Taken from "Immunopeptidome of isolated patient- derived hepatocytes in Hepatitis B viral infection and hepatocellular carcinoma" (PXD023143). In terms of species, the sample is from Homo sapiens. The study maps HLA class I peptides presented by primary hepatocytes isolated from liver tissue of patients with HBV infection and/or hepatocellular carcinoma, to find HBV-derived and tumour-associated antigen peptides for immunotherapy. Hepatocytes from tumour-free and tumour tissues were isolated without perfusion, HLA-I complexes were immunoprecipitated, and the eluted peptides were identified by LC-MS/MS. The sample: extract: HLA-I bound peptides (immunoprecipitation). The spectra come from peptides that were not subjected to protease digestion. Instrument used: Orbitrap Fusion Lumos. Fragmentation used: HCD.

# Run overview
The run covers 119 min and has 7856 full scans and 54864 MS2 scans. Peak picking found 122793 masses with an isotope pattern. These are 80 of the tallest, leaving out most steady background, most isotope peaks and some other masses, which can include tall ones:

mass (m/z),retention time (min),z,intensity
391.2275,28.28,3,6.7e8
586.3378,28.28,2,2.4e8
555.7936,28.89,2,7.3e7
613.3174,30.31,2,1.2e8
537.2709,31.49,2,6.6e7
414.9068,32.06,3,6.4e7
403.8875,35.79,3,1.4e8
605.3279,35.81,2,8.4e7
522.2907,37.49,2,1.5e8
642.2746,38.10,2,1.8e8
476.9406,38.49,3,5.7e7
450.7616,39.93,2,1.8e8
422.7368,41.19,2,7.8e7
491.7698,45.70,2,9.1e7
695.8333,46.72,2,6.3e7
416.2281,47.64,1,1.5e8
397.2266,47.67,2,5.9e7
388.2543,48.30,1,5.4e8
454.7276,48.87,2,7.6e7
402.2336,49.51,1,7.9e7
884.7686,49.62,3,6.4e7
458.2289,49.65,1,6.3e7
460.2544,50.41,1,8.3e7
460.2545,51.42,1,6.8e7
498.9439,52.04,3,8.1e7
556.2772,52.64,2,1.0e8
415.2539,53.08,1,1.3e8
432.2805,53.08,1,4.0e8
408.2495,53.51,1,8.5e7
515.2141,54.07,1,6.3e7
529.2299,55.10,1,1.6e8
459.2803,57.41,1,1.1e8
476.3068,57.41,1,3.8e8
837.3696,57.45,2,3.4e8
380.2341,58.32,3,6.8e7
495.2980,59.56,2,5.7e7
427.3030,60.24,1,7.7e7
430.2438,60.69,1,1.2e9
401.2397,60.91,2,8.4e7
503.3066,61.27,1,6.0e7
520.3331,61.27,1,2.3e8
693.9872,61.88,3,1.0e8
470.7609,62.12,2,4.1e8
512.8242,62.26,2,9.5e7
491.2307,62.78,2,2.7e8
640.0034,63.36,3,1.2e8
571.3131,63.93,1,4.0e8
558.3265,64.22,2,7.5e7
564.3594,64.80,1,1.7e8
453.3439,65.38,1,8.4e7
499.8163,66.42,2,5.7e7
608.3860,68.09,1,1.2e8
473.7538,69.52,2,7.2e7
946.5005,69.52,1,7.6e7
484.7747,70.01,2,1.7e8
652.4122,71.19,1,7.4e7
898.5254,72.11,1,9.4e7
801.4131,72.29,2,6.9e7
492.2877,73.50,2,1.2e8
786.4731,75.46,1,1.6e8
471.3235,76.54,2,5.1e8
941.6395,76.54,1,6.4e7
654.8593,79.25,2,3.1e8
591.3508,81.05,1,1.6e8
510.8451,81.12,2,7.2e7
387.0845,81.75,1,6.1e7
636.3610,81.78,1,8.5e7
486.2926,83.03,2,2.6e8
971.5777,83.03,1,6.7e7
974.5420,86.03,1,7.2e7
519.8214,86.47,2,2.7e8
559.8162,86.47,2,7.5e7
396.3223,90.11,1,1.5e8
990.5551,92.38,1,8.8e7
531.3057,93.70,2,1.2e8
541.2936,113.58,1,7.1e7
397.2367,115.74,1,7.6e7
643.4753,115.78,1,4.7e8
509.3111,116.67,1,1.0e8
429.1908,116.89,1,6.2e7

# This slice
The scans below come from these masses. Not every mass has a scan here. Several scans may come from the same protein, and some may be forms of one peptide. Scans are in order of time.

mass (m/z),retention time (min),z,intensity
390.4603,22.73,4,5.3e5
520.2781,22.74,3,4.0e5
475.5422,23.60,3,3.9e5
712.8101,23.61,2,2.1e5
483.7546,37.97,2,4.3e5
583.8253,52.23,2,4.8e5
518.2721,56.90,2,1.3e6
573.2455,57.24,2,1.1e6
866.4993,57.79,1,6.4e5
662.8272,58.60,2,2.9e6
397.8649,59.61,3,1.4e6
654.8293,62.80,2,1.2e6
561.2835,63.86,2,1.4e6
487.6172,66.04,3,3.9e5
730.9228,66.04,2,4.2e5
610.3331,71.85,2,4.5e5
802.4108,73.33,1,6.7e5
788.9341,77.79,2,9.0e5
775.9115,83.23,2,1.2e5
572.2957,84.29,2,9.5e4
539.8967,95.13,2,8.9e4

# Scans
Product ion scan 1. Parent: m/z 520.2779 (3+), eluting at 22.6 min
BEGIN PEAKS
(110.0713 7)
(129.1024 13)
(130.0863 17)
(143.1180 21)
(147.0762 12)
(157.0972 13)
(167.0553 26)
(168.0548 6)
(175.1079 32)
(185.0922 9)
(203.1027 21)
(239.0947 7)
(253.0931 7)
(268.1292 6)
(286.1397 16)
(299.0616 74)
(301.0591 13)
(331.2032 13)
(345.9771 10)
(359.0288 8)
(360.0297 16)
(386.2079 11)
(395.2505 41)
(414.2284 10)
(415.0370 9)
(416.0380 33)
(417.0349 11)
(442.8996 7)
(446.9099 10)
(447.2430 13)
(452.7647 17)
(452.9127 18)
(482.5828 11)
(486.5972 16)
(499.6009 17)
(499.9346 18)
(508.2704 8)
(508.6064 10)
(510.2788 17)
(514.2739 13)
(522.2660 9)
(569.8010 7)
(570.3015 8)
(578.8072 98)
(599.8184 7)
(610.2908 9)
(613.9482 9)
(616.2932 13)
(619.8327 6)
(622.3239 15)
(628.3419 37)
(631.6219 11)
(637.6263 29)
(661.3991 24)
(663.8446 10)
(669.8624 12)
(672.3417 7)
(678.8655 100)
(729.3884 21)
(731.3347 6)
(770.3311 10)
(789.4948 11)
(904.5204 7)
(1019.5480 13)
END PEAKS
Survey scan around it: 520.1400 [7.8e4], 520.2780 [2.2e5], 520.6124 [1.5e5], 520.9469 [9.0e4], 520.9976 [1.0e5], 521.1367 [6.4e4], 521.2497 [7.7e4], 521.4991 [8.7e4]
Top hit: TTTVHDDKGTKRSI - 0.99
Protein: 3-ketoacyl-CoA thiolase, peroxisomal (ACAA1, P09110)
Fragment matches:
BEGIN PEAKS
(110.0713 7) <Imm-H>
(129.1024 13) <none>
(130.0863 17) <none>
(143.1180 21) <none>
(147.0762 12) <none>
(157.0972 13) <none>
(167.0553 26) <none>
(168.0548 6) <none>
(175.1079 32) <a2>
(185.0922 9) <b2-H2O>
(203.1027 21) <b2>
(239.0947 7) <none>
(253.0931 7) <internal HD>
(268.1292 6) <none>
(286.1397 16) <b3-H2O>
(299.0616 74) <none>
(301.0591 13) <none>
(331.2032 13) <y6^2+>
(345.9771 10) <none>
(359.0288 8) <none>
(360.0297 16) <none>
(386.2079 11) <none>
(395.2505 41) <y7^2+>
(414.2284 10) <none>
(415.0370 9) <none>
(416.0380 33) <none>
(417.0349 11) <none>
(442.8996 7) <none>
(446.9099 10) <none>
(447.2430 13) <none>
(452.7647 17) <y8^2+>
(452.9127 18) <y12^3+>
(482.5828 11) <none>
(486.5972 16) <y13^3+>
(499.6009 17) <none>
(499.9346 18) <none>
(508.2704 8) <none>
(508.6064 10) <none>
(510.2788 17) <y9^2+>
(514.2739 13) <prec-H2O^3+>
(522.2660 9) <b5-H2O>
(569.8010 7) <y10-H2O^2+>
(570.3015 8) <y10-H2O^2+ M+1>
(578.8072 98) <y10^2+>
(599.8184 7) <none>
(610.2908 9) <none>
(613.9482 9) <none>
(616.2932 13) <none>
(619.8327 6) <y11-NH3^2+>
(622.3239 15) <none>
(628.3419 37) <y11^2+>
(631.6219 11) <none>
(637.6263 29) <none>
(661.3991 24) <y6>
(663.8446 10) <none>
(669.8624 12) <y12-H2O^2+>
(672.3417 7) <none>
(678.8655 100) <y12^2+>
(729.3884 21) <y13^2+>
(731.3347 6) <none>
(770.3311 10) <b7>
(789.4948 11) <y7>
(904.5204 7) <y8>
(1019.5480 13) <y9>
END PEAKS

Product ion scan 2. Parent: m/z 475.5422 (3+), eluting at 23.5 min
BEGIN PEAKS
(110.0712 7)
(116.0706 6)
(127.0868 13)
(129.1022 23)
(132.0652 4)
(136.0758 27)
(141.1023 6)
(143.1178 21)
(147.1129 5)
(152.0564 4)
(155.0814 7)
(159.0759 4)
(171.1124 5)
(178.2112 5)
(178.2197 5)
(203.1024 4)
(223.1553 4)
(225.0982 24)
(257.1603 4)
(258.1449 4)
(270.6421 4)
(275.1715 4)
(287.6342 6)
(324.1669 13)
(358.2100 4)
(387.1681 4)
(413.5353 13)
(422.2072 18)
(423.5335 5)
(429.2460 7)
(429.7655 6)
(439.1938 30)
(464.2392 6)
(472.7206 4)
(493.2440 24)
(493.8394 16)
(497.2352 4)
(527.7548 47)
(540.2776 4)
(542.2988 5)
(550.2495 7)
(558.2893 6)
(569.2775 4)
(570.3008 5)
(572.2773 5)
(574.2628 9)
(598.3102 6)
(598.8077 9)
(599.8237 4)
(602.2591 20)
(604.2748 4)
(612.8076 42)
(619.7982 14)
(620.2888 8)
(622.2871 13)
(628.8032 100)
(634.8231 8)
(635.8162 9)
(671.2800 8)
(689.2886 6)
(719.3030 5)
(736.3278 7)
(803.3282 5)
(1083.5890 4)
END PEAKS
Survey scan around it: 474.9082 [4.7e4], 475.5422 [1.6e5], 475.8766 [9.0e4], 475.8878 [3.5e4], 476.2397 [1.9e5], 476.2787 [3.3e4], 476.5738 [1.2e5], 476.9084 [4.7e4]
Top hit: SHVDYSNEAM[Oxidation]QK - 0.99
Protein: Glycine N-acyltransferase (GLYAT, Q6IB77)
Fragment matches:
BEGIN PEAKS
(110.0712 7) <Imm-H>
(116.0706 6) <none>
(127.0868 13) <none>
(129.1022 23) <y1-H2O>
(132.0652 4) <none>
(136.0758 27) <Imm-Y>
(141.1023 6) <none>
(143.1178 21) <none>
(147.1129 5) <y1>
(152.0564 4) <none>
(155.0814 7) <none>
(159.0759 4) <none>
(171.1124 5) <none>
(178.2112 5) <none>
(178.2197 5) <none>
(203.1024 4) <none>
(223.1553 4) <none>
(225.0982 24) <b2>
(257.1603 4) <y2-H2O>
(258.1449 4) <y2-NH3>
(270.6421 4) <none>
(275.1715 4) <y2>
(287.6342 6) <none>
(324.1669 13) <b3>
(358.2100 4) <y3-CH4SO>
(387.1681 4) <none>
(413.5353 13) <none>
(422.2072 18) <y3>
(423.5335 5) <none>
(429.2460 7) <y4-CH4SO>
(429.7655 6) <none>
(439.1938 30) <b4>
(464.2392 6) <none>
(472.7206 4) <none>
(493.2440 24) <y4>
(493.8394 16) <none>
(497.2352 4) <none>
(527.7548 47) <none>
(540.2776 4) <none>
(542.2988 5) <none>
(550.2495 7) <none>
(558.2893 6) <y5-CH4SO>
(569.2775 4) <none>
(570.3008 5) <none>
(572.2773 5) <none>
(574.2628 9) <a5>
(598.3102 6) <none>
(598.8077 9) <none>
(599.8237 4) <none>
(602.2591 20) <b5>
(604.2748 4) <y5-H2O>
(612.8076 42) <none>
(619.7982 14) <none>
(620.2888 8) <none>
(622.2871 13) <y5>
(628.8032 100) <none>
(634.8231 8) <none>
(635.8162 9) <none>
(671.2800 8) <b6-H2O>
(689.2886 6) <b6>
(719.3030 5) <y6-NH3>
(736.3278 7) <y6>
(803.3282 5) <b7>
(1083.5890 4) <none>
END PEAKS

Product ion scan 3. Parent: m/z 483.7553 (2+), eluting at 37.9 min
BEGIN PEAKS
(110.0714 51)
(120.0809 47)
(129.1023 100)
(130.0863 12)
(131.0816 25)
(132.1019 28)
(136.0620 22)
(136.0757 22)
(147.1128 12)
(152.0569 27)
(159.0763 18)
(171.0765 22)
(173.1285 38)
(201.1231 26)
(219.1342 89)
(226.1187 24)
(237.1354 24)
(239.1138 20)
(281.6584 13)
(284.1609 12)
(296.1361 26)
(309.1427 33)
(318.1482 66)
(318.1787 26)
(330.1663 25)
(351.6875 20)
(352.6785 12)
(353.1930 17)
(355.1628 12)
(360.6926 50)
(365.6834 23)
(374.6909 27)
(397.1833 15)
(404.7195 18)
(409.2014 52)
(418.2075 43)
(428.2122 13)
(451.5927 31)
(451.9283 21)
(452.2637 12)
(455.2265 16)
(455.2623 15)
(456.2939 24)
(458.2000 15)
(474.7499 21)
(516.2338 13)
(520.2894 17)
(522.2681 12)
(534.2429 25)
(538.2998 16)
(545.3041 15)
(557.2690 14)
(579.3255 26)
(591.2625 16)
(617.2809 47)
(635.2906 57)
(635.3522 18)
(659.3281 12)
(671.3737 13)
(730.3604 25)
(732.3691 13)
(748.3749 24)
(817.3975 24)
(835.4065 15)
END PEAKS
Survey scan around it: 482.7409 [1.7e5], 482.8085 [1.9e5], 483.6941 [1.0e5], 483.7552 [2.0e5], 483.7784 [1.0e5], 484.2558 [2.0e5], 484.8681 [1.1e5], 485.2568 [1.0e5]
Top hit: SAHTHTLSL - 0.99
Protein: Laminin subunit beta-2 (LAMB2, P55268)
Fragment matches:
BEGIN PEAKS
(110.0714 51) <Imm-H>
(120.0809 47) <none>
(129.1023 100) <none>
(130.0863 12) <none>
(131.0816 25) <a2>
(132.1019 28) <y1>
(136.0620 22) <none>
(136.0757 22) <none>
(147.1128 12) <none>
(152.0569 27) <none>
(159.0763 18) <b2>
(171.0765 22) <none>
(173.1285 38) <none>
(201.1231 26) <y2-H2O>
(219.1342 89) <y2>
(226.1187 24) <none>
(237.1354 24) <none>
(239.1138 20) <internal HT>
(281.6584 13) <none>
(284.1609 12) <none>
(296.1361 26) <b3>
(309.1427 33) <b6-H2O^2+>
(318.1482 66) <b6^2+>
(318.1787 26) <none>
(330.1663 25) <none>
(351.6875 20) <none>
(352.6785 12) <none>
(353.1930 17) <none>
(355.1628 12) <none>
(360.6926 50) <none>
(365.6834 23) <b7-H2O^2+>
(374.6909 27) <b7^2+>
(397.1833 15) <b4>
(404.7195 18) <y7^2+>
(409.2014 52) <b8-H2O^2+>
(418.2075 43) <b8^2+>
(428.2122 13) <none>
(451.5927 31) <none>
(451.9283 21) <none>
(452.2637 12) <none>
(455.2265 16) <none>
(455.2623 15) <none>
(456.2939 24) <none>
(458.2000 15) <none>
(474.7499 21) <prec-H2O^2+>
(516.2338 13) <b5-H2O>
(520.2894 17) <none>
(522.2681 12) <none>
(534.2429 25) <b5>
(538.2998 16) <none>
(545.3041 15) <none>
(557.2690 14) <none>
(579.3255 26) <none>
(591.2625 16) <none>
(617.2809 47) <b6-H2O>
(635.2906 57) <b6>
(635.3522 18) <none>
(659.3281 12) <none>
(671.3737 13) <y6>
(730.3604 25) <b7-H2O>
(732.3691 13) <none>
(748.3749 24) <b7>
(817.3975 24) <b8-H2O>
(835.4065 15) <b8>
END PEAKS

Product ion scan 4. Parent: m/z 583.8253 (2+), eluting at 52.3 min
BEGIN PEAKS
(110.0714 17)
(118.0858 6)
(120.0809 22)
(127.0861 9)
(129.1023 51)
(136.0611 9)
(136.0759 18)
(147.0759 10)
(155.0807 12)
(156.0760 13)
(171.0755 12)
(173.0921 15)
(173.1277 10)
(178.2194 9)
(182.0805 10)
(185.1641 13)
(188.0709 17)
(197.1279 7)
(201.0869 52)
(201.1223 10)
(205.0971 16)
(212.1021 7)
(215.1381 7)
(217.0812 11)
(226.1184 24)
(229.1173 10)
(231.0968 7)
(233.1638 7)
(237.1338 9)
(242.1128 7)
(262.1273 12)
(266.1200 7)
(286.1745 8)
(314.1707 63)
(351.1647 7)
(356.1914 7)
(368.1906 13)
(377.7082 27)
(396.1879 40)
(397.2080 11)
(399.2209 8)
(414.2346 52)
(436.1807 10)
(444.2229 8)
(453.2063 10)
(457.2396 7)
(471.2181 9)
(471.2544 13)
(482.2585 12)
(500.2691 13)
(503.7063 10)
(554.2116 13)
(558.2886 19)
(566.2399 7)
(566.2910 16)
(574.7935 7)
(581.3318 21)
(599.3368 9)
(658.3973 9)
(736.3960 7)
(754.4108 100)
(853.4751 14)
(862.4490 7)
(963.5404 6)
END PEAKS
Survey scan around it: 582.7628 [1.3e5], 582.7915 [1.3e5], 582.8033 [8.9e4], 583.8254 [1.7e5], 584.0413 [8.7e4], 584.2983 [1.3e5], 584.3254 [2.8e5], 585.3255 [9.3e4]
Top hit: AEIVPVTTTVH - 0.99
Protein: 3-ketoacyl-CoA thiolase, peroxisomal (ACAA1, P09110)
Fragment matches:
BEGIN PEAKS
(110.0714 17) <Imm-H>
(118.0858 6) <none>
(120.0809 22) <none>
(127.0861 9) <none>
(129.1023 51) <none>
(136.0611 9) <none>
(136.0759 18) <none>
(147.0759 10) <none>
(155.0807 12) <none>
(156.0760 13) <y1>
(171.0755 12) <none>
(173.0921 15) <a2>
(173.1277 10) <none>
(178.2194 9) <none>
(182.0805 10) <none>
(185.1641 13) <none>
(188.0709 17) <none>
(197.1279 7) <none>
(201.0869 52) <b2>
(201.1223 10) <none>
(205.0971 16) <none>
(212.1021 7) <none>
(215.1381 7) <none>
(217.0812 11) <none>
(226.1184 24) <none>
(229.1173 10) <none>
(231.0968 7) <none>
(233.1638 7) <none>
(237.1338 9) <y2-H2O>
(242.1128 7) <none>
(262.1273 12) <none>
(266.1200 7) <none>
(286.1745 8) <a3>
(314.1707 63) <b3>
(351.1647 7) <none>
(356.1914 7) <y3>
(368.1906 13) <none>
(377.7082 27) <y7^2+>
(396.1879 40) <none>
(397.2080 11) <none>
(399.2209 8) <internal PVTT>
(414.2346 52) <none>
(436.1807 10) <none>
(444.2229 8) <none>
(453.2063 10) <none>
(457.2396 7) <y4>
(471.2181 9) <none>
(471.2544 13) <none>
(482.2585 12) <none>
(500.2691 13) <internal PVTTT>
(503.7063 10) <none>
(554.2116 13) <none>
(558.2886 19) <y5>
(566.2399 7) <none>
(566.2910 16) <none>
(574.7935 7) <none>
(581.3318 21) <none>
(599.3368 9) <internal PVTTTV>
(658.3973 9) <none>
(736.3960 7) <y7-H2O>
(754.4108 100) <y7>
(853.4751 14) <y8>
(862.4490 7) <none>
(963.5404 6) <none>
END PEAKS

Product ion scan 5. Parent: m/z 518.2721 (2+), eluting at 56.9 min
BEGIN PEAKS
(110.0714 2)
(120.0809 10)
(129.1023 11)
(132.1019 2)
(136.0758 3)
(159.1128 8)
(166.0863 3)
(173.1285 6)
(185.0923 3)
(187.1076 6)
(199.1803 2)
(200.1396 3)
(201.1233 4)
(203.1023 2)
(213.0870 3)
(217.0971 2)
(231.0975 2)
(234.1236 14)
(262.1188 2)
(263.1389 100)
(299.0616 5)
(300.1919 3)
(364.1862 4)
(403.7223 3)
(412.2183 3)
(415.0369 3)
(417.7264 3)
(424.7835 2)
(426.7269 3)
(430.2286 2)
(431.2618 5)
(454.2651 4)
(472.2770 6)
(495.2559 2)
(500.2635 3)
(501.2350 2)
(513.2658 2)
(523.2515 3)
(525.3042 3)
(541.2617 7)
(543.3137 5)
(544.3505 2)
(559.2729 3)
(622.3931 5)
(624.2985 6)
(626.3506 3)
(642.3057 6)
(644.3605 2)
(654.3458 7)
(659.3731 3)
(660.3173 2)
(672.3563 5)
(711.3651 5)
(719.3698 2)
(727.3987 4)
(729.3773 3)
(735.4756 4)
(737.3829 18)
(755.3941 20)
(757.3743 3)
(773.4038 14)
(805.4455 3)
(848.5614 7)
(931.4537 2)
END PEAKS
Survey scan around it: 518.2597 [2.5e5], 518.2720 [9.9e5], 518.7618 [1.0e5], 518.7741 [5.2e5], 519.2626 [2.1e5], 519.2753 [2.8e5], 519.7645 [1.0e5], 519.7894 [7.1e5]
Top hit: ETAKELTPF - 0.99
Protein: Glycine N-acyltransferase (GLYAT, Q6IB77)
Fragment matches:
BEGIN PEAKS
(110.0714 2) <none>
(120.0809 10) <Imm-F>
(129.1023 11) <none>
(132.1019 2) <none>
(136.0758 3) <none>
(159.1128 8) <none>
(166.0863 3) <y1>
(173.1285 6) <none>
(185.0923 3) <none>
(187.1076 6) <none>
(199.1803 2) <none>
(200.1396 3) <internal AK>
(201.1233 4) <none>
(203.1023 2) <a2>
(213.0870 3) <b2-H2O>
(217.0971 2) <none>
(231.0975 2) <b2>
(234.1236 14) <none>
(262.1188 2) <none>
(263.1389 100) <y2>
(299.0616 5) <none>
(300.1919 3) <none>
(364.1862 4) <y3>
(403.7223 3) <none>
(412.2183 3) <b4-H2O>
(415.0369 3) <none>
(417.7264 3) <none>
(424.7835 2) <none>
(426.7269 3) <b8-H2O^2+>
(430.2286 2) <b4>
(431.2618 5) <none>
(454.2651 4) <none>
(472.2770 6) <internal KELT>
(495.2559 2) <none>
(500.2635 3) <none>
(501.2350 2) <none>
(513.2658 2) <none>
(523.2515 3) <none>
(525.3042 3) <none>
(541.2617 7) <b5-H2O>
(543.3137 5) <none>
(544.3505 2) <none>
(559.2729 3) <b5>
(622.3931 5) <none>
(624.2985 6) <none>
(626.3506 3) <none>
(642.3057 6) <none>
(644.3605 2) <a6>
(654.3458 7) <b6-H2O>
(659.3731 3) <none>
(660.3173 2) <none>
(672.3563 5) <b6>
(711.3651 5) <none>
(719.3698 2) <none>
(727.3987 4) <none>
(729.3773 3) <none>
(735.4756 4) <none>
(737.3829 18) <none>
(755.3941 20) <b7-H2O>
(757.3743 3) <none>
(773.4038 14) <b7>
(805.4455 3) <y7>
(848.5614 7) <none>
(931.4537 2) <none>
END PEAKS

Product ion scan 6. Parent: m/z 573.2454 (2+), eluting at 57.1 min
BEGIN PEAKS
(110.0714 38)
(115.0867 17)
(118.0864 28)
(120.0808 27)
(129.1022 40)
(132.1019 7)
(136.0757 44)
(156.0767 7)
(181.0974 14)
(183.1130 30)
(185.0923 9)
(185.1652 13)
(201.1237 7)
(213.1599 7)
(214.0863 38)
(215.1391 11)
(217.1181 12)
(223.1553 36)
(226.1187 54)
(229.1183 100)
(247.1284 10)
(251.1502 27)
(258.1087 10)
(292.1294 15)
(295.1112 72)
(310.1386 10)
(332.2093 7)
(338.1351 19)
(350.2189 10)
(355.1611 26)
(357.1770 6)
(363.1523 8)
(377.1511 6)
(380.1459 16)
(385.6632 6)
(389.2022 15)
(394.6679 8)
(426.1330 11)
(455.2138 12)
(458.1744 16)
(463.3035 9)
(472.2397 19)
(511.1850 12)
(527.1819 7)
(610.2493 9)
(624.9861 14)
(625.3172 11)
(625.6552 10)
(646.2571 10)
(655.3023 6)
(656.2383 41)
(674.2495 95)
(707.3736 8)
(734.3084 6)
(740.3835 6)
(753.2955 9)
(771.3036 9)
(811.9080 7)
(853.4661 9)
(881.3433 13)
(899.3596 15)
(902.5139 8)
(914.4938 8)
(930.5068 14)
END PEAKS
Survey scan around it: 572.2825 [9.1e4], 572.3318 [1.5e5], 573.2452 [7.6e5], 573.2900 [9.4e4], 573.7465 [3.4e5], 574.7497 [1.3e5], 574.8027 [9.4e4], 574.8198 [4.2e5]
Top hit: FM[Oxidation]YDTPQEV - 0.99
Protein: Complement factor B (CFB, P00751)
Fragment matches:
BEGIN PEAKS
(110.0714 38) <none>
(115.0867 17) <none>
(118.0864 28) <y1>
(120.0808 27) <Imm-F>
(129.1022 40) <none>
(132.1019 7) <none>
(136.0757 44) <Imm-Y>
(156.0767 7) <none>
(181.0974 14) <none>
(183.1130 30) <none>
(185.0923 9) <none>
(185.1652 13) <none>
(201.1237 7) <none>
(213.1599 7) <none>
(214.0863 38) <none>
(215.1391 11) <none>
(217.1181 12) <none>
(223.1553 36) <none>
(226.1187 54) <internal PQ>
(229.1183 100) <y2-H2O>
(247.1284 10) <y2>
(251.1502 27) <none>
(258.1087 10) <internal QE>
(292.1294 15) <none>
(295.1112 72) <b2>
(310.1386 10) <none>
(332.2093 7) <none>
(338.1351 19) <none>
(350.2189 10) <none>
(355.1611 26) <internal PQE>
(357.1770 6) <y3-H2O>
(363.1523 8) <none>
(377.1511 6) <none>
(380.1459 16) <internal YDT>
(385.6632 6) <none>
(389.2022 15) <none>
(394.6679 8) <none>
(426.1330 11) <internal M[Oxidation]YD>
(455.2138 12) <y4-NH3>
(458.1744 16) <b3>
(463.3035 9) <none>
(472.2397 19) <y4>
(511.1850 12) <none>
(527.1819 7) <internal M[Oxidation]YDT>
(610.2493 9) <b5-CH4SO>
(624.9861 14) <none>
(625.3172 11) <none>
(625.6552 10) <none>
(646.2571 10) <a5>
(655.3023 6) <none>
(656.2383 41) <b5-H2O>
(674.2495 95) <b5>
(707.3736 8) <none>
(734.3084 6) <none>
(740.3835 6) <none>
(753.2955 9) <b6-H2O>
(771.3036 9) <b6>
(811.9080 7) <none>
(853.4661 9) <none>
(881.3433 13) <b7-H2O>
(899.3596 15) <b7>
(902.5139 8) <none>
(914.4938 8) <none>
(930.5068 14) <none>
END PEAKS

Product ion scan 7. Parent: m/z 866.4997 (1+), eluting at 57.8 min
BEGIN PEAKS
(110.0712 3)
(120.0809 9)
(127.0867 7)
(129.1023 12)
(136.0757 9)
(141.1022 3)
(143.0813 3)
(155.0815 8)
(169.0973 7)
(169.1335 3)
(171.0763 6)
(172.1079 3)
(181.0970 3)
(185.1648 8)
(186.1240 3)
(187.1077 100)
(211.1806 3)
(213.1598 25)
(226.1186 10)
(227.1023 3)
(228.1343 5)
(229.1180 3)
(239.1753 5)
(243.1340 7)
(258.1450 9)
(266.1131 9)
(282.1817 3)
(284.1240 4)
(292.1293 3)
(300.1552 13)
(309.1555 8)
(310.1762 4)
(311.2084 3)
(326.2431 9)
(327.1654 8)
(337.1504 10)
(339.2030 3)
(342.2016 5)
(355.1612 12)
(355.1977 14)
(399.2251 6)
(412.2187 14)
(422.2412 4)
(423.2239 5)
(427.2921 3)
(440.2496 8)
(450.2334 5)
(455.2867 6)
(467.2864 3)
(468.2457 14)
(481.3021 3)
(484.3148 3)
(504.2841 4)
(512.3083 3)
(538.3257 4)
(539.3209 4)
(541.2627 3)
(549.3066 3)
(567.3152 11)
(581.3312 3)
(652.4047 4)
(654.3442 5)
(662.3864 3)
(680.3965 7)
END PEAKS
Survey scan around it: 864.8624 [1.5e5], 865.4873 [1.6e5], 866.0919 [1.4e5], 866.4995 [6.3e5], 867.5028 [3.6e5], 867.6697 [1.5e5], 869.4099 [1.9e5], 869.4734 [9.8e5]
Top hit: IVLEGPAPA - 0.99
Protein: Apolipoprotein C-I (APOC1, P02654)
Fragment matches:
BEGIN PEAKS
(110.0712 3) <none>
(120.0809 9) <none>
(127.0867 7) <internal GP-CO>
(129.1023 12) <none>
(136.0757 9) <none>
(141.1022 3) <none>
(143.0813 3) <none>
(155.0815 8) <internal GP>
(169.0973 7) <y2-H2O>
(169.1335 3) <none>
(171.0763 6) <none>
(172.1079 3) <none>
(181.0970 3) <none>
(185.1648 8) <a2>
(186.1240 3) <none>
(187.1077 100) <y2>
(211.1806 3) <none>
(213.1598 25) <b2>
(226.1186 10) <internal GPA>
(227.1023 3) <none>
(228.1343 5) <none>
(229.1180 3) <none>
(239.1753 5) <none>
(243.1340 7) <internal LE>
(258.1450 9) <y3>
(266.1131 9) <internal EGP-H2O>
(282.1817 3) <none>
(284.1240 4) <internal EGP>
(292.1293 3) <none>
(300.1552 13) <internal LEG>
(309.1555 8) <none>
(310.1762 4) <none>
(311.2084 3) <none>
(326.2431 9) <b3>
(327.1654 8) <none>
(337.1504 10) <none>
(339.2030 3) <none>
(342.2016 5) <internal VLE>
(355.1612 12) <internal EGPA>
(355.1977 14) <y4>
(399.2251 6) <internal VLEG>
(412.2187 14) <y5>
(422.2412 4) <none>
(423.2239 5) <none>
(427.2921 3) <a4>
(440.2496 8) <none>
(450.2334 5) <none>
(455.2867 6) <b4>
(467.2864 3) <none>
(468.2457 14) <none>
(481.3021 3) <none>
(484.3148 3) <a5>
(504.2841 4) <none>
(512.3083 3) <b5>
(538.3257 4) <none>
(539.3209 4) <none>
(541.2627 3) <y6>
(549.3066 3) <none>
(567.3152 11) <none>
(581.3312 3) <none>
(652.4047 4) <a7>
(654.3442 5) <y7>
(662.3864 3) <b7-H2O>
(680.3965 7) <b7>
END PEAKS

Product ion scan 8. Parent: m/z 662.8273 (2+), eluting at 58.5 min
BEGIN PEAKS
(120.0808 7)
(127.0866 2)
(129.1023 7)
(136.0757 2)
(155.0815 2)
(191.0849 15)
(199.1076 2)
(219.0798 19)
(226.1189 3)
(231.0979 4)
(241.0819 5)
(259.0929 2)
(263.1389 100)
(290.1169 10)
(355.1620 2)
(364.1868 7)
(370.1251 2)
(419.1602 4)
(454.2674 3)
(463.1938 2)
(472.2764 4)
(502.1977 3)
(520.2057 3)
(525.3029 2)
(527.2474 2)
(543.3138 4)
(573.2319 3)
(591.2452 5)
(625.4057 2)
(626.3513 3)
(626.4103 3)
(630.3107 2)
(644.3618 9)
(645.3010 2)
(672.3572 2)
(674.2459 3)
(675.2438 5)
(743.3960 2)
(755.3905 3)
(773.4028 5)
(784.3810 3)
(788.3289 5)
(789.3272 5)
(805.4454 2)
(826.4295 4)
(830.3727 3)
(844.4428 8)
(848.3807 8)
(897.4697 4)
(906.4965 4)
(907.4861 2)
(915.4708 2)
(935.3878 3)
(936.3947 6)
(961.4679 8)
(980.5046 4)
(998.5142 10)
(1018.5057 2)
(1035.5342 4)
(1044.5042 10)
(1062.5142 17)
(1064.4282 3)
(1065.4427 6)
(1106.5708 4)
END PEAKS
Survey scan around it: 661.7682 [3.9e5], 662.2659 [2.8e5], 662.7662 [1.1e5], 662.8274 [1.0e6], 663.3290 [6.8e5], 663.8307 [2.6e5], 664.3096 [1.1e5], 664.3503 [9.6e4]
Relative to scan 5, the neutral mass is about 289.11 Da heavier. Shared peaks include scan 5's y2, y3 and y7. Moved by the same mass: that scan's b2 to 520.21 (b5 here), b5 to 848.38 (b8 here), b6 to 961.47 (b9 here), b7 to 1062.51 (b10 here).
Top hit: M[Oxidation]AAETAKELTPF - 0.99
Protein: Glycine N-acyltransferase (GLYAT, Q6IB77)
Fragment matches:
BEGIN PEAKS
(120.0808 7) <Imm-F>
(127.0866 2) <none>
(129.1023 7) <none>
(136.0757 2) <none>
(155.0815 2) <b2-CH4SO>
(191.0849 15) <a2>
(199.1076 2) <internal TP>
(219.0798 19) <b2>
(226.1189 3) <b3-CH4SO>
(231.0979 4) <internal ET>
(241.0819 5) <none>
(259.0929 2) <none>
(263.1389 100) <y2>
(290.1169 10) <b3>
(355.1620 2) <b4-CH4SO>
(364.1868 7) <y3>
(370.1251 2) <none>
(419.1602 4) <b4>
(454.2674 3) <none>
(463.1938 2) <none>
(472.2764 4) <internal KELT>
(502.1977 3) <b5-H2O>
(520.2057 3) <b5>
(525.3029 2) <none>
(527.2474 2) <b6-CH4SO>
(543.3138 4) <none>
(573.2319 3) <b6-H2O>
(591.2452 5) <b6>
(625.4057 2) <none>
(626.3513 3) <none>
(626.4103 3) <none>
(630.3107 2) <none>
(644.3618 9) <none>
(645.3010 2) <none>
(672.3572 2) <none>
(674.2459 3) <none>
(675.2438 5) <none>
(743.3960 2) <none>
(755.3905 3) <none>
(773.4028 5) <none>
(784.3810 3) <b8-CH4SO>
(788.3289 5) <none>
(789.3272 5) <none>
(805.4454 2) <y7>
(826.4295 4) <none>
(830.3727 3) <b8-H2O>
(844.4428 8) <none>
(848.3807 8) <b8>
(897.4697 4) <b9-CH4SO>
(906.4965 4) <y8>
(907.4861 2) <none>
(915.4708 2) <none>
(935.3878 3) <none>
(936.3947 6) <none>
(961.4679 8) <b9>
(980.5046 4) <none>
(998.5142 10) <b10-CH4SO>
(1018.5057 2) <y9-NH3>
(1035.5342 4) <y9>
(1044.5042 10) <b10-H2O>
(1062.5142 17) <b10>
(1064.4282 3) <none>
(1065.4427 6) <none>
(1106.5708 4) <y10>
END PEAKS

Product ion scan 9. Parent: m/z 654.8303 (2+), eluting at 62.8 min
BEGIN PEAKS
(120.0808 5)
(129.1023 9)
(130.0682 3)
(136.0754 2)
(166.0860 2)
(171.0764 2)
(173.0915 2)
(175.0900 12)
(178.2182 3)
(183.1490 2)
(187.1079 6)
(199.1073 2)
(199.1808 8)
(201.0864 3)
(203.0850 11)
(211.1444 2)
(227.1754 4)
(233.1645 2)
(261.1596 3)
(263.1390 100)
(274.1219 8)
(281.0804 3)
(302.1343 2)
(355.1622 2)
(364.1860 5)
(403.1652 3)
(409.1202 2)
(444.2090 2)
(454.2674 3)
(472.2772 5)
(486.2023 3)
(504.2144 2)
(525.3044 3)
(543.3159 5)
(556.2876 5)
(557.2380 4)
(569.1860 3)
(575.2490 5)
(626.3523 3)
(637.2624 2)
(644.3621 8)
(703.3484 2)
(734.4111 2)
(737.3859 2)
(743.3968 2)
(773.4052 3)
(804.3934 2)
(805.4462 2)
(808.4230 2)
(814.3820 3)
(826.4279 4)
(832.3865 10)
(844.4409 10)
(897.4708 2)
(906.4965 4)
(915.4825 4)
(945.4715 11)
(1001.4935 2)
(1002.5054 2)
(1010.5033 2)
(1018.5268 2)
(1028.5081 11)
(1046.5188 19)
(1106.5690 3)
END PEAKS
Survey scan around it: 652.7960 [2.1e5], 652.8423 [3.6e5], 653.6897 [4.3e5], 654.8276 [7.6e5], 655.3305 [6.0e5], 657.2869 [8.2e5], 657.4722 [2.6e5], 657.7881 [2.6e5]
Compared with scan 8, the neutral mass is about 15.99 Da lighter. The peaks in common include that scan's y2, y3, y7, y8 and y10. Moved by the same mass: scan 8's b2 to 203.09, b3 to 274.12, b4 to 403.17, b5 to 504.21, b6 to 575.25.
Top hit: MAAETAKELTPF - 0.99
Protein: Glycine N-acyltransferase (GLYAT, Q6IB77)
Fragment matches:
BEGIN PEAKS
(120.0808 5) <Imm-F>
(129.1023 9) <none>
(130.0682 3) <none>
(136.0754 2) <none>
(166.0860 2) <y1>
(171.0764 2) <none>
(173.0915 2) <internal TA>
(175.0900 12) <a2>
(178.2182 3) <none>
(183.1490 2) <none>
(187.1079 6) <none>
(199.1073 2) <internal TP>
(199.1808 8) <none>
(201.0864 3) <internal AE>
(203.0850 11) <b2>
(211.1444 2) <none>
(227.1754 4) <none>
(233.1645 2) <none>
(261.1596 3) <none>
(263.1390 100) <y2>
(274.1219 8) <b3>
(281.0804 3) <none>
(302.1343 2) <internal AET>
(355.1622 2) <none>
(364.1860 5) <y3>
(403.1652 3) <b4>
(409.1202 2) <none>
(444.2090 2) <none>
(454.2674 3) <none>
(472.2772 5) <internal KELT>
(486.2023 3) <b5-H2O>
(504.2144 2) <b5>
(525.3044 3) <none>
(543.3159 5) <none>
(556.2876 5) <none>
(557.2380 4) <b6-H2O>
(569.1860 3) <none>
(575.2490 5) <b6>
(626.3523 3) <none>
(637.2624 2) <none>
(644.3621 8) <none>
(703.3484 2) <b7>
(734.4111 2) <y6>
(737.3859 2) <none>
(743.3968 2) <none>
(773.4052 3) <none>
(804.3934 2) <a8>
(805.4462 2) <y7>
(808.4230 2) <none>
(814.3820 3) <b8-H2O>
(826.4279 4) <none>
(832.3865 10) <b8>
(844.4409 10) <none>
(897.4708 2) <none>
(906.4965 4) <y8>
(915.4825 4) <none>
(945.4715 11) <b9>
(1001.4935 2) <none>
(1002.5054 2) <none>
(1010.5033 2) <none>
(1018.5268 2) <a10>
(1028.5081 11) <b10-H2O>
(1046.5188 19) <b10>
(1106.5690 3) <y10>
END PEAKS

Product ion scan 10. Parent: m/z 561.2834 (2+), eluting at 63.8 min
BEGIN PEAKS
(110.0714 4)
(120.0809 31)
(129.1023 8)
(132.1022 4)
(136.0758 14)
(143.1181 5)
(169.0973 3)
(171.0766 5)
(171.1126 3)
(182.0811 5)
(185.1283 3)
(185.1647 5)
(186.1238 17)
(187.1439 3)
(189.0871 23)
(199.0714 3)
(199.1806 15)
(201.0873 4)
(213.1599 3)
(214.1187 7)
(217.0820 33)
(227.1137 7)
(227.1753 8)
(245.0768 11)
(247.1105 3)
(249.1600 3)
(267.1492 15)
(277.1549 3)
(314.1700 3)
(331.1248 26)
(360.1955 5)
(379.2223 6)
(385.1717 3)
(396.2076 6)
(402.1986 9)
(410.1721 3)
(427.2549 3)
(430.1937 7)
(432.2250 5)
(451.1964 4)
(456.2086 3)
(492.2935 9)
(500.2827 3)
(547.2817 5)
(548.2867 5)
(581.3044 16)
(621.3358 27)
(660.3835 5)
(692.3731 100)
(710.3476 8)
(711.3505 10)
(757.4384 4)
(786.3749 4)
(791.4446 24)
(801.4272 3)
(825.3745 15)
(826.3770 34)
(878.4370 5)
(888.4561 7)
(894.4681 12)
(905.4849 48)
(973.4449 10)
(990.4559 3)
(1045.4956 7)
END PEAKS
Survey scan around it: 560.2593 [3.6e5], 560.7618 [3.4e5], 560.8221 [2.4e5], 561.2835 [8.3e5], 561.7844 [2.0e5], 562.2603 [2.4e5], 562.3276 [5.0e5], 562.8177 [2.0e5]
Top hit: SENVAERFGI - 0.99
Protein: 3-ketoacyl-CoA thiolase, peroxisomal (ACAA1, P09110)
Fragment matches:
BEGIN PEAKS
(110.0714 4) <none>
(120.0809 31) <Imm-F>
(129.1023 8) <none>
(132.1022 4) <y1>
(136.0758 14) <none>
(143.1181 5) <none>
(169.0973 3) <none>
(171.0766 5) <none>
(171.1126 3) <y2-H2O>
(182.0811 5) <none>
(185.1283 3) <none>
(185.1647 5) <none>
(186.1238 17) <internal NV-CO>
(187.1439 3) <none>
(189.0871 23) <a2>
(199.0714 3) <b2-H2O>
(199.1806 15) <none>
(201.0873 4) <internal AE>
(213.1599 3) <none>
(214.1187 7) <internal NV>
(217.0820 33) <b2>
(227.1137 7) <none>
(227.1753 8) <none>
(245.0768 11) <none>
(247.1105 3) <none>
(249.1600 3) <none>
(267.1492 15) <none>
(277.1549 3) <none>
(314.1700 3) <none>
(331.1248 26) <b3>
(360.1955 5) <none>
(379.2223 6) <none>
(385.1717 3) <none>
(396.2076 6) <none>
(402.1986 9) <a4>
(410.1721 3) <none>
(427.2549 3) <none>
(430.1937 7) <b4>
(432.2250 5) <none>
(451.1964 4) <none>
(456.2086 3) <none>
(492.2935 9) <y4>
(500.2827 3) <none>
(547.2817 5) <none>
(548.2867 5) <none>
(581.3044 16) <none>
(621.3358 27) <y5>
(660.3835 5) <none>
(692.3731 100) <y6>
(710.3476 8) <none>
(711.3505 10) <none>
(757.4384 4) <none>
(786.3749 4) <b7>
(791.4446 24) <y7>
(801.4272 3) <none>
(825.3745 15) <none>
(826.3770 34) <none>
(878.4370 5) <none>
(888.4561 7) <y8-NH3>
(894.4681 12) <none>
(905.4849 48) <y8>
(973.4449 10) <b9-NH3>
(990.4559 3) <b9>
(1045.4956 7) <none>
END PEAKS

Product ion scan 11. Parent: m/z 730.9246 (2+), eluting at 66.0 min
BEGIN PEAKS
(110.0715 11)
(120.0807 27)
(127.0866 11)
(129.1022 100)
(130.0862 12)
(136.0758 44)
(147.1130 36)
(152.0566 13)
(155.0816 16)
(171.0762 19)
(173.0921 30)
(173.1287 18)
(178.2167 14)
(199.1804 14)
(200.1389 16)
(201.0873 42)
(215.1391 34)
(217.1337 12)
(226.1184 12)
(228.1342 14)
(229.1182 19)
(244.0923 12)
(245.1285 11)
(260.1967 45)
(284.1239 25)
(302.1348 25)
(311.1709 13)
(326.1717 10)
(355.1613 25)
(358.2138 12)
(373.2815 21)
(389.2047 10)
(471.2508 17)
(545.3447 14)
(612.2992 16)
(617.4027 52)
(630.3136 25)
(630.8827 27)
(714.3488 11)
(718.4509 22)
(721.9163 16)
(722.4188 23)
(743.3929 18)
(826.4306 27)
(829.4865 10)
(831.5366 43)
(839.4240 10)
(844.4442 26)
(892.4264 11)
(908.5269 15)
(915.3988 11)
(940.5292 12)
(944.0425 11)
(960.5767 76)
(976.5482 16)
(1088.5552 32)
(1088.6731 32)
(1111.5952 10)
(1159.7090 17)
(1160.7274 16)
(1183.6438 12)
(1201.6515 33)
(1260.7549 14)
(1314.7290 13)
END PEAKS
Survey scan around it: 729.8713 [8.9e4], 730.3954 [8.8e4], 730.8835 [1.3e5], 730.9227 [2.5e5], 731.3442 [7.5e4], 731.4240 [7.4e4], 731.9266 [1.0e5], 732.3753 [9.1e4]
Top hit: AETAKELTPFLLK - 0.99
Protein: Glycine N-acyltransferase (GLYAT, Q6IB77)
Fragment matches:
BEGIN PEAKS
(110.0715 11) <none>
(120.0807 27) <Imm-F>
(127.0866 11) <none>
(129.1022 100) <y1-H2O>
(130.0862 12) <y1-NH3>
(136.0758 44) <none>
(147.1130 36) <y1>
(152.0566 13) <none>
(155.0816 16) <none>
(171.0762 19) <none>
(173.0921 30) <a2>
(173.1287 18) <none>
(178.2167 14) <none>
(199.1804 14) <none>
(200.1389 16) <internal AK>
(201.0873 42) <b2>
(215.1391 34) <internal LT>
(217.1337 12) <internal PF-CO>
(226.1184 12) <none>
(228.1342 14) <none>
(229.1182 19) <none>
(244.0923 12) <none>
(245.1285 11) <internal PF>
(260.1967 45) <y2>
(284.1239 25) <b3-H2O>
(302.1348 25) <b3>
(311.1709 13) <none>
(326.1717 10) <none>
(355.1613 25) <b4-H2O>
(358.2138 12) <internal PFL>
(373.2815 21) <y3>
(389.2047 10) <none>
(471.2508 17) <b9^2+>
(545.3447 14) <none>
(612.2992 16) <b6-H2O>
(617.4027 52) <y5>
(630.3136 25) <b6>
(630.8827 27) <y11^2+>
(714.3488 11) <none>
(718.4509 22) <y6>
(721.9163 16) <prec-H2O^2+>
(722.4188 23) <prec-H2O^2+ M+1>
(743.3929 18) <b7>
(826.4306 27) <b8-H2O>
(829.4865 10) <none>
(831.5366 43) <y7>
(839.4240 10) <none>
(844.4442 26) <b8>
(892.4264 11) <none>
(908.5269 15) <none>
(915.3988 11) <none>
(940.5292 12) <none>
(944.0425 11) <none>
(960.5767 76) <y8>
(976.5482 16) <none>
(1088.5552 32) <b10>
(1088.6731 32) <y9>
(1111.5952 10) <none>
(1159.7090 17) <y10>
(1160.7274 16) <none>
(1183.6438 12) <b11-H2O>
(1201.6515 33) <b11>
(1260.7549 14) <y11>
(1314.7290 13) <b12>
END PEAKS

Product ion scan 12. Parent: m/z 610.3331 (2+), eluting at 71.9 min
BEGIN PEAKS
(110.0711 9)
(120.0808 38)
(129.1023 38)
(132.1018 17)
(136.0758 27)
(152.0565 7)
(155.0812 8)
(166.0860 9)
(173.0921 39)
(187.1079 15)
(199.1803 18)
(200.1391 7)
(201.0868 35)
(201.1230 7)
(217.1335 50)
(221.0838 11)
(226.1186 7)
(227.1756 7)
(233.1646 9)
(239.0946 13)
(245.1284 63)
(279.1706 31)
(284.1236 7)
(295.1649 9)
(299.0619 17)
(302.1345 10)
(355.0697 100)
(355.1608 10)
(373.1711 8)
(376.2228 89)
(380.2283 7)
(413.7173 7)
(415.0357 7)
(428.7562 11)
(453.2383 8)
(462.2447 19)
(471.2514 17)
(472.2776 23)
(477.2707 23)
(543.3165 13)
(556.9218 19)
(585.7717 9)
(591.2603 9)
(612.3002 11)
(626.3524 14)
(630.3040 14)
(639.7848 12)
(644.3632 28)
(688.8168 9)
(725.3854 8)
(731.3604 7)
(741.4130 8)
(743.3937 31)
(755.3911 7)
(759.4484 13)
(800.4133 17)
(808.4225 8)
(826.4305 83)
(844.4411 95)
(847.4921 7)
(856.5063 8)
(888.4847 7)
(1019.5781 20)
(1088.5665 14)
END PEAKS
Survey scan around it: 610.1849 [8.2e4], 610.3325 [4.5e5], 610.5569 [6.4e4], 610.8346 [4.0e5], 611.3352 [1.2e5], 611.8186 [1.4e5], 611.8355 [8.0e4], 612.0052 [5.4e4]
Relative to scan 11, the neutral mass is about 241.18 Da lighter. The peaks in common include scan 11's b2, b3, b6, b7, b8, b9^2+ and b10. Shifted by that mass: that scan's y3 to 132.10 (y1 here), y5 to 376.22 (y3 here), y6 to 477.27 (y4 here), y9 to 847.49 (y7 here), y11 to 1019.58 (y9 here).
Top hit: AETAKELTPFL - 0.99
Protein: Glycine N-acyltransferase (GLYAT, Q6IB77)
Fragment matches:
BEGIN PEAKS
(110.0711 9) <none>
(120.0808 38) <Imm-F>
(129.1023 38) <none>
(132.1018 17) <y1>
(136.0758 27) <none>
(152.0565 7) <none>
(155.0812 8) <none>
(166.0860 9) <none>
(173.0921 39) <a2>
(187.1079 15) <none>
(199.1803 18) <none>
(200.1391 7) <internal AK>
(201.0868 35) <b2>
(201.1230 7) <none>
(217.1335 50) <internal PF-CO>
(221.0838 11) <none>
(226.1186 7) <none>
(227.1756 7) <none>
(233.1646 9) <none>
(239.0946 13) <none>
(245.1284 63) <internal PF>
(279.1706 31) <y2>
(284.1236 7) <b3-H2O>
(295.1649 9) <none>
(299.0619 17) <none>
(302.1345 10) <b3>
(355.0697 100) <none>
(355.1608 10) <b4-H2O>
(373.1711 8) <b4>
(376.2228 89) <y3>
(380.2283 7) <none>
(413.7173 7) <b8-H2O^2+>
(415.0357 7) <none>
(428.7562 11) <none>
(453.2383 8) <none>
(462.2447 19) <b9-H2O^2+>
(471.2514 17) <b9^2+>
(472.2776 23) <internal KELT>
(477.2707 23) <y4>
(543.3165 13) <none>
(556.9218 19) <none>
(585.7717 9) <none>
(591.2603 9) <none>
(612.3002 11) <b6-H2O>
(626.3524 14) <none>
(630.3040 14) <b6>
(639.7848 12) <none>
(644.3632 28) <none>
(688.8168 9) <none>
(725.3854 8) <b7-H2O>
(731.3604 7) <none>
(741.4130 8) <none>
(743.3937 31) <b7>
(755.3911 7) <none>
(759.4484 13) <none>
(800.4133 17) <none>
(808.4225 8) <none>
(826.4305 83) <b8-H2O>
(844.4411 95) <b8>
(847.4921 7) <y7>
(856.5063 8) <none>
(888.4847 7) <none>
(1019.5781 20) <y9>
(1088.5665 14) <b10>
END PEAKS

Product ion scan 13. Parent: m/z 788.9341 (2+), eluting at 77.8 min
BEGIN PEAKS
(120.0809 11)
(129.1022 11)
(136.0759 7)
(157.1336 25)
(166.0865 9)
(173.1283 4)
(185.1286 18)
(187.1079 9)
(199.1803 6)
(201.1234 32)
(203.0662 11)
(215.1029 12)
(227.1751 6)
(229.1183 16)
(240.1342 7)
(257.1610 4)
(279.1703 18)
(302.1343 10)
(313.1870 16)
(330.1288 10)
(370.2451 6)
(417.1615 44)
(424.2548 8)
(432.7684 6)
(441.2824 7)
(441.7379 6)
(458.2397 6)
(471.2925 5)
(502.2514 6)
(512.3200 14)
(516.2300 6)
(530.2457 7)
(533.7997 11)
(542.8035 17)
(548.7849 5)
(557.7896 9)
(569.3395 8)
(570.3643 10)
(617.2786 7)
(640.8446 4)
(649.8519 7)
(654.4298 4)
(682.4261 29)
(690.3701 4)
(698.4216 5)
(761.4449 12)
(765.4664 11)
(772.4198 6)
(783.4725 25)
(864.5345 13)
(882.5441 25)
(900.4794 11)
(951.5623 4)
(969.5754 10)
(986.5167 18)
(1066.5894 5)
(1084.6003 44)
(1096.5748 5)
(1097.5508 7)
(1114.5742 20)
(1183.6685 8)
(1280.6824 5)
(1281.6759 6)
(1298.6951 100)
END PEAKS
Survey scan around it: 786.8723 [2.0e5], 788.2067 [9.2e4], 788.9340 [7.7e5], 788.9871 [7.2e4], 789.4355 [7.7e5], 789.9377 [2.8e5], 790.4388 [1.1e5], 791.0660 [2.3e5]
Top hit: ALQKAGLTVSDVDIF - 0.99
Protein: 3-ketoacyl-CoA thiolase, peroxisomal (ACAA1, P09110)
Fragment matches:
BEGIN PEAKS
(120.0809 11) <Imm-F>
(129.1022 11) <none>
(136.0759 7) <none>
(157.1336 25) <a2>
(166.0865 9) <y1>
(173.1283 4) <internal TV-CO>
(185.1286 18) <b2>
(187.1079 9) <internal VS>
(199.1803 6) <none>
(201.1234 32) <internal TV>
(203.0662 11) <internal SD>
(215.1029 12) <internal DV>
(227.1751 6) <none>
(229.1183 16) <internal DI>
(240.1342 7) <none>
(257.1610 4) <internal QK>
(279.1703 18) <y2>
(302.1343 10) <internal VSD>
(313.1870 16) <b3>
(330.1288 10) <internal DVD>
(370.2451 6) <internal LQK>
(417.1615 44) <internal SDVD>
(424.2548 8) <b4-NH3>
(432.7684 6) <b9-H2O^2+>
(441.2824 7) <b4>
(441.7379 6) <none>
(458.2397 6) <none>
(471.2925 5) <none>
(502.2514 6) <none>
(512.3200 14) <b5>
(516.2300 6) <none>
(530.2457 7) <none>
(533.7997 11) <b11-H2O^2+>
(542.8035 17) <b11^2+>
(548.7849 5) <none>
(557.7896 9) <none>
(569.3395 8) <b6>
(570.3643 10) <none>
(617.2786 7) <none>
(640.8446 4) <b13-H2O^2+>
(649.8519 7) <b13^2+>
(654.4298 4) <a7>
(682.4261 29) <b7>
(690.3701 4) <none>
(698.4216 5) <none>
(761.4449 12) <none>
(765.4664 11) <b8-H2O>
(772.4198 6) <none>
(783.4725 25) <b8>
(864.5345 13) <b9-H2O>
(882.5441 25) <b9>
(900.4794 11) <none>
(951.5623 4) <b10-H2O>
(969.5754 10) <b10>
(986.5167 18) <none>
(1066.5894 5) <b11-H2O>
(1084.6003 44) <b11>
(1096.5748 5) <none>
(1097.5508 7) <none>
(1114.5742 20) <none>
(1183.6685 8) <b12>
(1280.6824 5) <b13-H2O>
(1281.6759 6) <b13-NH3>
(1298.6951 100) <b13>
END PEAKS

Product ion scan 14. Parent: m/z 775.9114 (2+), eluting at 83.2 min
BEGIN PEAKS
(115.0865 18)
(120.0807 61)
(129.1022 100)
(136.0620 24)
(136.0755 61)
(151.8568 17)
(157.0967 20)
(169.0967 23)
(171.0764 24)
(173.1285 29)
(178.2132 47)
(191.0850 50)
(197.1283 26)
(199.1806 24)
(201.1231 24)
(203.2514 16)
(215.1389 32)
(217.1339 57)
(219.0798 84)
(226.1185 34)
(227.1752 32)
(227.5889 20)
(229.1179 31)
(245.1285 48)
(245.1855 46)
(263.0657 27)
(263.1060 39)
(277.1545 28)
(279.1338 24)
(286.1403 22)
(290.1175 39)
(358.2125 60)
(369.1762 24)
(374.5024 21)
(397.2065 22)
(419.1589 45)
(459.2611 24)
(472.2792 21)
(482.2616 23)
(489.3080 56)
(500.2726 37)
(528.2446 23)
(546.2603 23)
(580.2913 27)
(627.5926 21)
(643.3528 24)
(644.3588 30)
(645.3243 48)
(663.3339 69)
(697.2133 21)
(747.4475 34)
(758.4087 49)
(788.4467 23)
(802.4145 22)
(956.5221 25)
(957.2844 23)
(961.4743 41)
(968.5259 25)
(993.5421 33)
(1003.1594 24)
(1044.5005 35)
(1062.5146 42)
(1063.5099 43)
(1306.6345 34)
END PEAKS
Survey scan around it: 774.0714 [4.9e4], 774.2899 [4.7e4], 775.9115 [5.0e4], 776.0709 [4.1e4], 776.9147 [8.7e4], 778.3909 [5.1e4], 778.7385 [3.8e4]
Compared with scan 8, the neutral mass is about 226.17 Da heavier. The peaks in common include scan 8's b2, b3, b4, b9 and b10. Moved by the same mass: scan 8's y2 to 489.31 (y4 here).
Top hit: M[Oxidation]AAETAKELTPFLL - 0.99
Protein: Glycine N-acyltransferase (GLYAT, Q6IB77)
Fragment matches:
BEGIN PEAKS
(115.0865 18) <none>
(120.0807 61) <Imm-F>
(129.1022 100) <none>
(136.0620 24) <none>
(136.0755 61) <none>
(151.8568 17) <none>
(157.0967 20) <none>
(169.0967 23) <none>
(171.0764 24) <none>
(173.1285 29) <none>
(178.2132 47) <none>
(191.0850 50) <a2>
(197.1283 26) <none>
(199.1806 24) <none>
(201.1231 24) <none>
(203.2514 16) <none>
(215.1389 32) <none>
(217.1339 57) <none>
(219.0798 84) <b2>
(226.1185 34) <b3-CH4SO>
(227.1752 32) <y2-H2O>
(227.5889 20) <none>
(229.1179 31) <none>
(245.1285 48) <none>
(245.1855 46) <y2>
(263.0657 27) <none>
(263.1060 39) <none>
(277.1545 28) <none>
(279.1338 24) <none>
(286.1403 22) <none>
(290.1175 39) <b3>
(358.2125 60) <internal PFL>
(369.1762 24) <none>
(374.5024 21) <none>
(397.2065 22) <none>
(419.1589 45) <b4>
(459.2611 24) <internal LTPF>
(472.2792 21) <y8-NH3^2+>
(482.2616 23) <none>
(489.3080 56) <y4>
(500.2726 37) <none>
(528.2446 23) <none>
(546.2603 23) <none>
(580.2913 27) <b11^2+>
(627.5926 21) <none>
(643.3528 24) <none>
(644.3588 30) <none>
(645.3243 48) <none>
(663.3339 69) <none>
(697.2133 21) <none>
(747.4475 34) <none>
(758.4087 49) <none>
(788.4467 23) <none>
(802.4145 22) <none>
(956.5221 25) <none>
(957.2844 23) <none>
(961.4743 41) <b9>
(968.5259 25) <none>
(993.5421 33) <none>
(1003.1594 24) <none>
(1044.5005 35) <b10-H2O>
(1062.5146 42) <b10>
(1063.5099 43) <b10 M+1>
(1306.6345 34) <b12>
END PEAKS

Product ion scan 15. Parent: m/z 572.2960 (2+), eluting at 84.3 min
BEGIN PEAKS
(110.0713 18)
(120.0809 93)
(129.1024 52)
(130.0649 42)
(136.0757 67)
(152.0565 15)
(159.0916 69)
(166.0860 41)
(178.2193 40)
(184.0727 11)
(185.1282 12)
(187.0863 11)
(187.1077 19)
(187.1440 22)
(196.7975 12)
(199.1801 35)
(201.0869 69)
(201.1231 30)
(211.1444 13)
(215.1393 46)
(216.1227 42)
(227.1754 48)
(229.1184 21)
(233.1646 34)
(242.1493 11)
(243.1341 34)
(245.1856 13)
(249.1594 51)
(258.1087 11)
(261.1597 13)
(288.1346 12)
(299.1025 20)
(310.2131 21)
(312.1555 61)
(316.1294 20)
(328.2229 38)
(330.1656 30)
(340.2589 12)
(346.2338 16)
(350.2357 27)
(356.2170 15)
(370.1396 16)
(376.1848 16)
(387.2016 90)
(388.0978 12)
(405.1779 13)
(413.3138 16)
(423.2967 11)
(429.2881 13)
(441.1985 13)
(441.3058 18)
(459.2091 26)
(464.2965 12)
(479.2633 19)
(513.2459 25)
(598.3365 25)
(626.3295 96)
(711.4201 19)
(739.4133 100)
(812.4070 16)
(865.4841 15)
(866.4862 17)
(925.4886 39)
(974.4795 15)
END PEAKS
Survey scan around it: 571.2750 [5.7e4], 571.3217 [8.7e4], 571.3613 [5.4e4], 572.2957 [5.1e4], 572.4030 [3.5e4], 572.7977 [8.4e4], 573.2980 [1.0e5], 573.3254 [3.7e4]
Top hit: FLDHLIWEA - 0.99
Protein: Laminin subunit beta-2 (LAMB2, P55268)
Fragment matches:
BEGIN PEAKS
(110.0713 18) <Imm-H>
(120.0809 93) <Imm-F>
(129.1024 52) <none>
(130.0649 42) <none>
(136.0757 67) <none>
(152.0565 15) <none>
(159.0916 69) <Imm-W>
(166.0860 41) <none>
(178.2193 40) <none>
(184.0727 11) <none>
(185.1282 12) <none>
(187.0863 11) <none>
(187.1077 19) <none>
(187.1440 22) <none>
(196.7975 12) <none>
(199.1801 35) <none>
(201.0869 69) <y2-H2O>
(201.1231 30) <none>
(211.1444 13) <none>
(215.1393 46) <none>
(216.1227 42) <none>
(227.1754 48) <none>
(229.1184 21) <none>
(233.1646 34) <a2>
(242.1493 11) <none>
(243.1341 34) <none>
(245.1856 13) <none>
(249.1594 51) <none>
(258.1087 11) <none>
(261.1597 13) <b2>
(288.1346 12) <none>
(299.1025 20) <none>
(310.2131 21) <none>
(312.1555 61) <none>
(316.1294 20) <none>
(328.2229 38) <none>
(330.1656 30) <none>
(340.2589 12) <none>
(346.2338 16) <none>
(350.2357 27) <none>
(356.2170 15) <none>
(370.1396 16) <none>
(376.1848 16) <b3>
(387.2016 90) <none>
(388.0978 12) <none>
(405.1779 13) <y3>
(413.3138 16) <none>
(423.2967 11) <none>
(429.2881 13) <none>
(441.1985 13) <none>
(441.3058 18) <none>
(459.2091 26) <none>
(464.2965 12) <none>
(479.2633 19) <internal LDHL>
(513.2459 25) <b4>
(598.3365 25) <a5>
(626.3295 96) <b5>
(711.4201 19) <a6>
(739.4133 100) <b6>
(812.4070 16) <none>
(865.4841 15) <none>
(866.4862 17) <none>
(925.4886 39) <b7>
(974.4795 15) <none>
END PEAKS

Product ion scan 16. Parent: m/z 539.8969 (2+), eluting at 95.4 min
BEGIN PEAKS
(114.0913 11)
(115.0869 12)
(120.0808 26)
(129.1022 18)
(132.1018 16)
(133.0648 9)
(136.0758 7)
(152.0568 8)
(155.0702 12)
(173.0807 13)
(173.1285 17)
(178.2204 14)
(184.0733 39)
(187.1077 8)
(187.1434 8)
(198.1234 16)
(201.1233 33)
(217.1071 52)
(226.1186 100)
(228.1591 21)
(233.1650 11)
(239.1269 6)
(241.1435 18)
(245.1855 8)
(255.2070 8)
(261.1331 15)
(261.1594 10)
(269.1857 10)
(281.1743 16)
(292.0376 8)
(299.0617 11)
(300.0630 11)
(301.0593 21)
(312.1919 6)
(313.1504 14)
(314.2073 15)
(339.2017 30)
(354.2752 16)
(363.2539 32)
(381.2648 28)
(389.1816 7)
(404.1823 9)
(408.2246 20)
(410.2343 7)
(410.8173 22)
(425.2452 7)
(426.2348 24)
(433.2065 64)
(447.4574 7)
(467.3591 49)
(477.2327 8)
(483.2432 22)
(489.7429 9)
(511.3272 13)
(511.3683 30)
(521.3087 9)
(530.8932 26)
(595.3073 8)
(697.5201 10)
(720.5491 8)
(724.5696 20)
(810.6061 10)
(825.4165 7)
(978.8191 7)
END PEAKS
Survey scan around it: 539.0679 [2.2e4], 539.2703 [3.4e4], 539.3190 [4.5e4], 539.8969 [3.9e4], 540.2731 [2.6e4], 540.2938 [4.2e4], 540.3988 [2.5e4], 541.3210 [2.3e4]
Top hit: [Acetyl]-LLLLLLLLL - 0.35 / [Acetyl]-LLILLLLLI - 0.35
The I/L forms fit the peaks equally well.
Protein: Nesprin-2 (SYNE2, Q8WXH0) (or a close relative), if the peptide is right
Fragment matches under the best match:
BEGIN PEAKS
(114.0913 11) <y1-H2O>
(115.0869 12) <none>
(120.0808 26) <none>
(129.1022 18) <none>
(132.1018 16) <y1>
(133.0648 9) <none>
(136.0758 7) <none>
(152.0568 8) <none>
(155.0702 12) <none>
(173.0807 13) <none>
(173.1285 17) <none>
(178.2204 14) <none>
(184.0733 39) <none>
(187.1077 8) <none>
(187.1434 8) <none>
(198.1234 16) <none>
(201.1233 33) <none>
(217.1071 52) <none>
(226.1186 100) <none>
(228.1591 21) <none>
(233.1650 11) <none>
(239.1269 6) <none>
(241.1435 18) <none>
(245.1855 8) <y2>
(255.2070 8) <none>
(261.1331 15) <none>
(261.1594 10) <none>
(269.1857 10) <b2>
(281.1743 16) <none>
(292.0376 8) <none>
(299.0617 11) <none>
(300.0630 11) <none>
(301.0593 21) <none>
(312.1919 6) <none>
(313.1504 14) <none>
(314.2073 15) <none>
(339.2017 30) <none>
(354.2752 16) <a3>
(363.2539 32) <none>
(381.2648 28) <none>
(389.1816 7) <none>
(404.1823 9) <none>
(408.2246 20) <none>
(410.2343 7) <none>
(410.8173 22) <none>
(425.2452 7) <none>
(426.2348 24) <none>
(433.2065 64) <none>
(447.4574 7) <none>
(467.3591 49) <none>
(477.2327 8) <none>
(483.2432 22) <none>
(489.7429 9) <none>
(511.3272 13) <none>
(511.3683 30) <none>
(521.3087 9) <none>
(530.8932 26) <prec-H2O^2+>
(595.3073 8) <none>
(697.5201 10) <y6>
(720.5491 8) <none>
(724.5696 20) <none>
(810.6061 10) <y7>
(825.4165 7) <none>
(978.8191 7) <none>
END PEAKS

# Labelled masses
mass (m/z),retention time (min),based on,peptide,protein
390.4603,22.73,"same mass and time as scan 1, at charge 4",TTTVHDDKGTKRSI,ACAA1
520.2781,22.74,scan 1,TTTVHDDKGTKRSI,ACAA1
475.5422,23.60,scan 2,SHVDYSNEAM[Oxidation]QK,GLYAT
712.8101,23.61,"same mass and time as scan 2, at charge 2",SHVDYSNEAM[Oxidation]QK,GLYAT
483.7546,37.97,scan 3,SAHTHTLSL,LAMB2
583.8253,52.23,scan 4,AEIVPVTTTVH,ACAA1
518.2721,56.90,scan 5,ETAKELTPF,GLYAT
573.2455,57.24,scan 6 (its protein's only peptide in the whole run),FM[Oxidation]YDTPQEV,CFB (rests on one peptide)
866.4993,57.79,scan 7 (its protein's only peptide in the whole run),IVLEGPAPA,APOC1 (rests on one peptide)
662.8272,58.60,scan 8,M[Oxidation]AAETAKELTPF,GLYAT
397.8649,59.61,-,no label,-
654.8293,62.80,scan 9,MAAETAKELTPF,GLYAT
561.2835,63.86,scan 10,SENVAERFGI,ACAA1
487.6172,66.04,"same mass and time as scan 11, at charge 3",AETAKELTPFLLK,GLYAT
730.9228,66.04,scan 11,AETAKELTPFLLK,GLYAT
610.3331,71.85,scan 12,AETAKELTPFL,GLYAT
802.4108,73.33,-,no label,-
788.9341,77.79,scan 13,ALQKAGLTVSDVDIF,ACAA1
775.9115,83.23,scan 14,M[Oxidation]AAETAKELTPFLL,GLYAT
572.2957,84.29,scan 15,FLDHLIWEA,LAMB2
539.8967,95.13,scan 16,[Acetyl]-LLLLLLLLL (only a guess),"SYNE2 (or a close relative), if the peptide is right"

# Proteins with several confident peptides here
- Scans 1, 4, 10 and 13: 4 peptides of 3-ketoacyl-CoA thiolase, peroxisomal (ACAA1, P09110). These scans cover residues 185-194, 221-240 and 328-342 of its 424 residues.
- Scans 2, 5, 8, 9, 11, 12 and 14: 6 peptides of Glycine N-acyltransferase (GLYAT, Q6IB77). These scans cover residues 135-149 and 263-274 of its 296 residues.
- Scans 3 and 15: 2 peptides of Laminin subunit beta-2 (LAMB2, P55268). These scans cover residues 563-571 and 1394-1402 of its 1798 residues.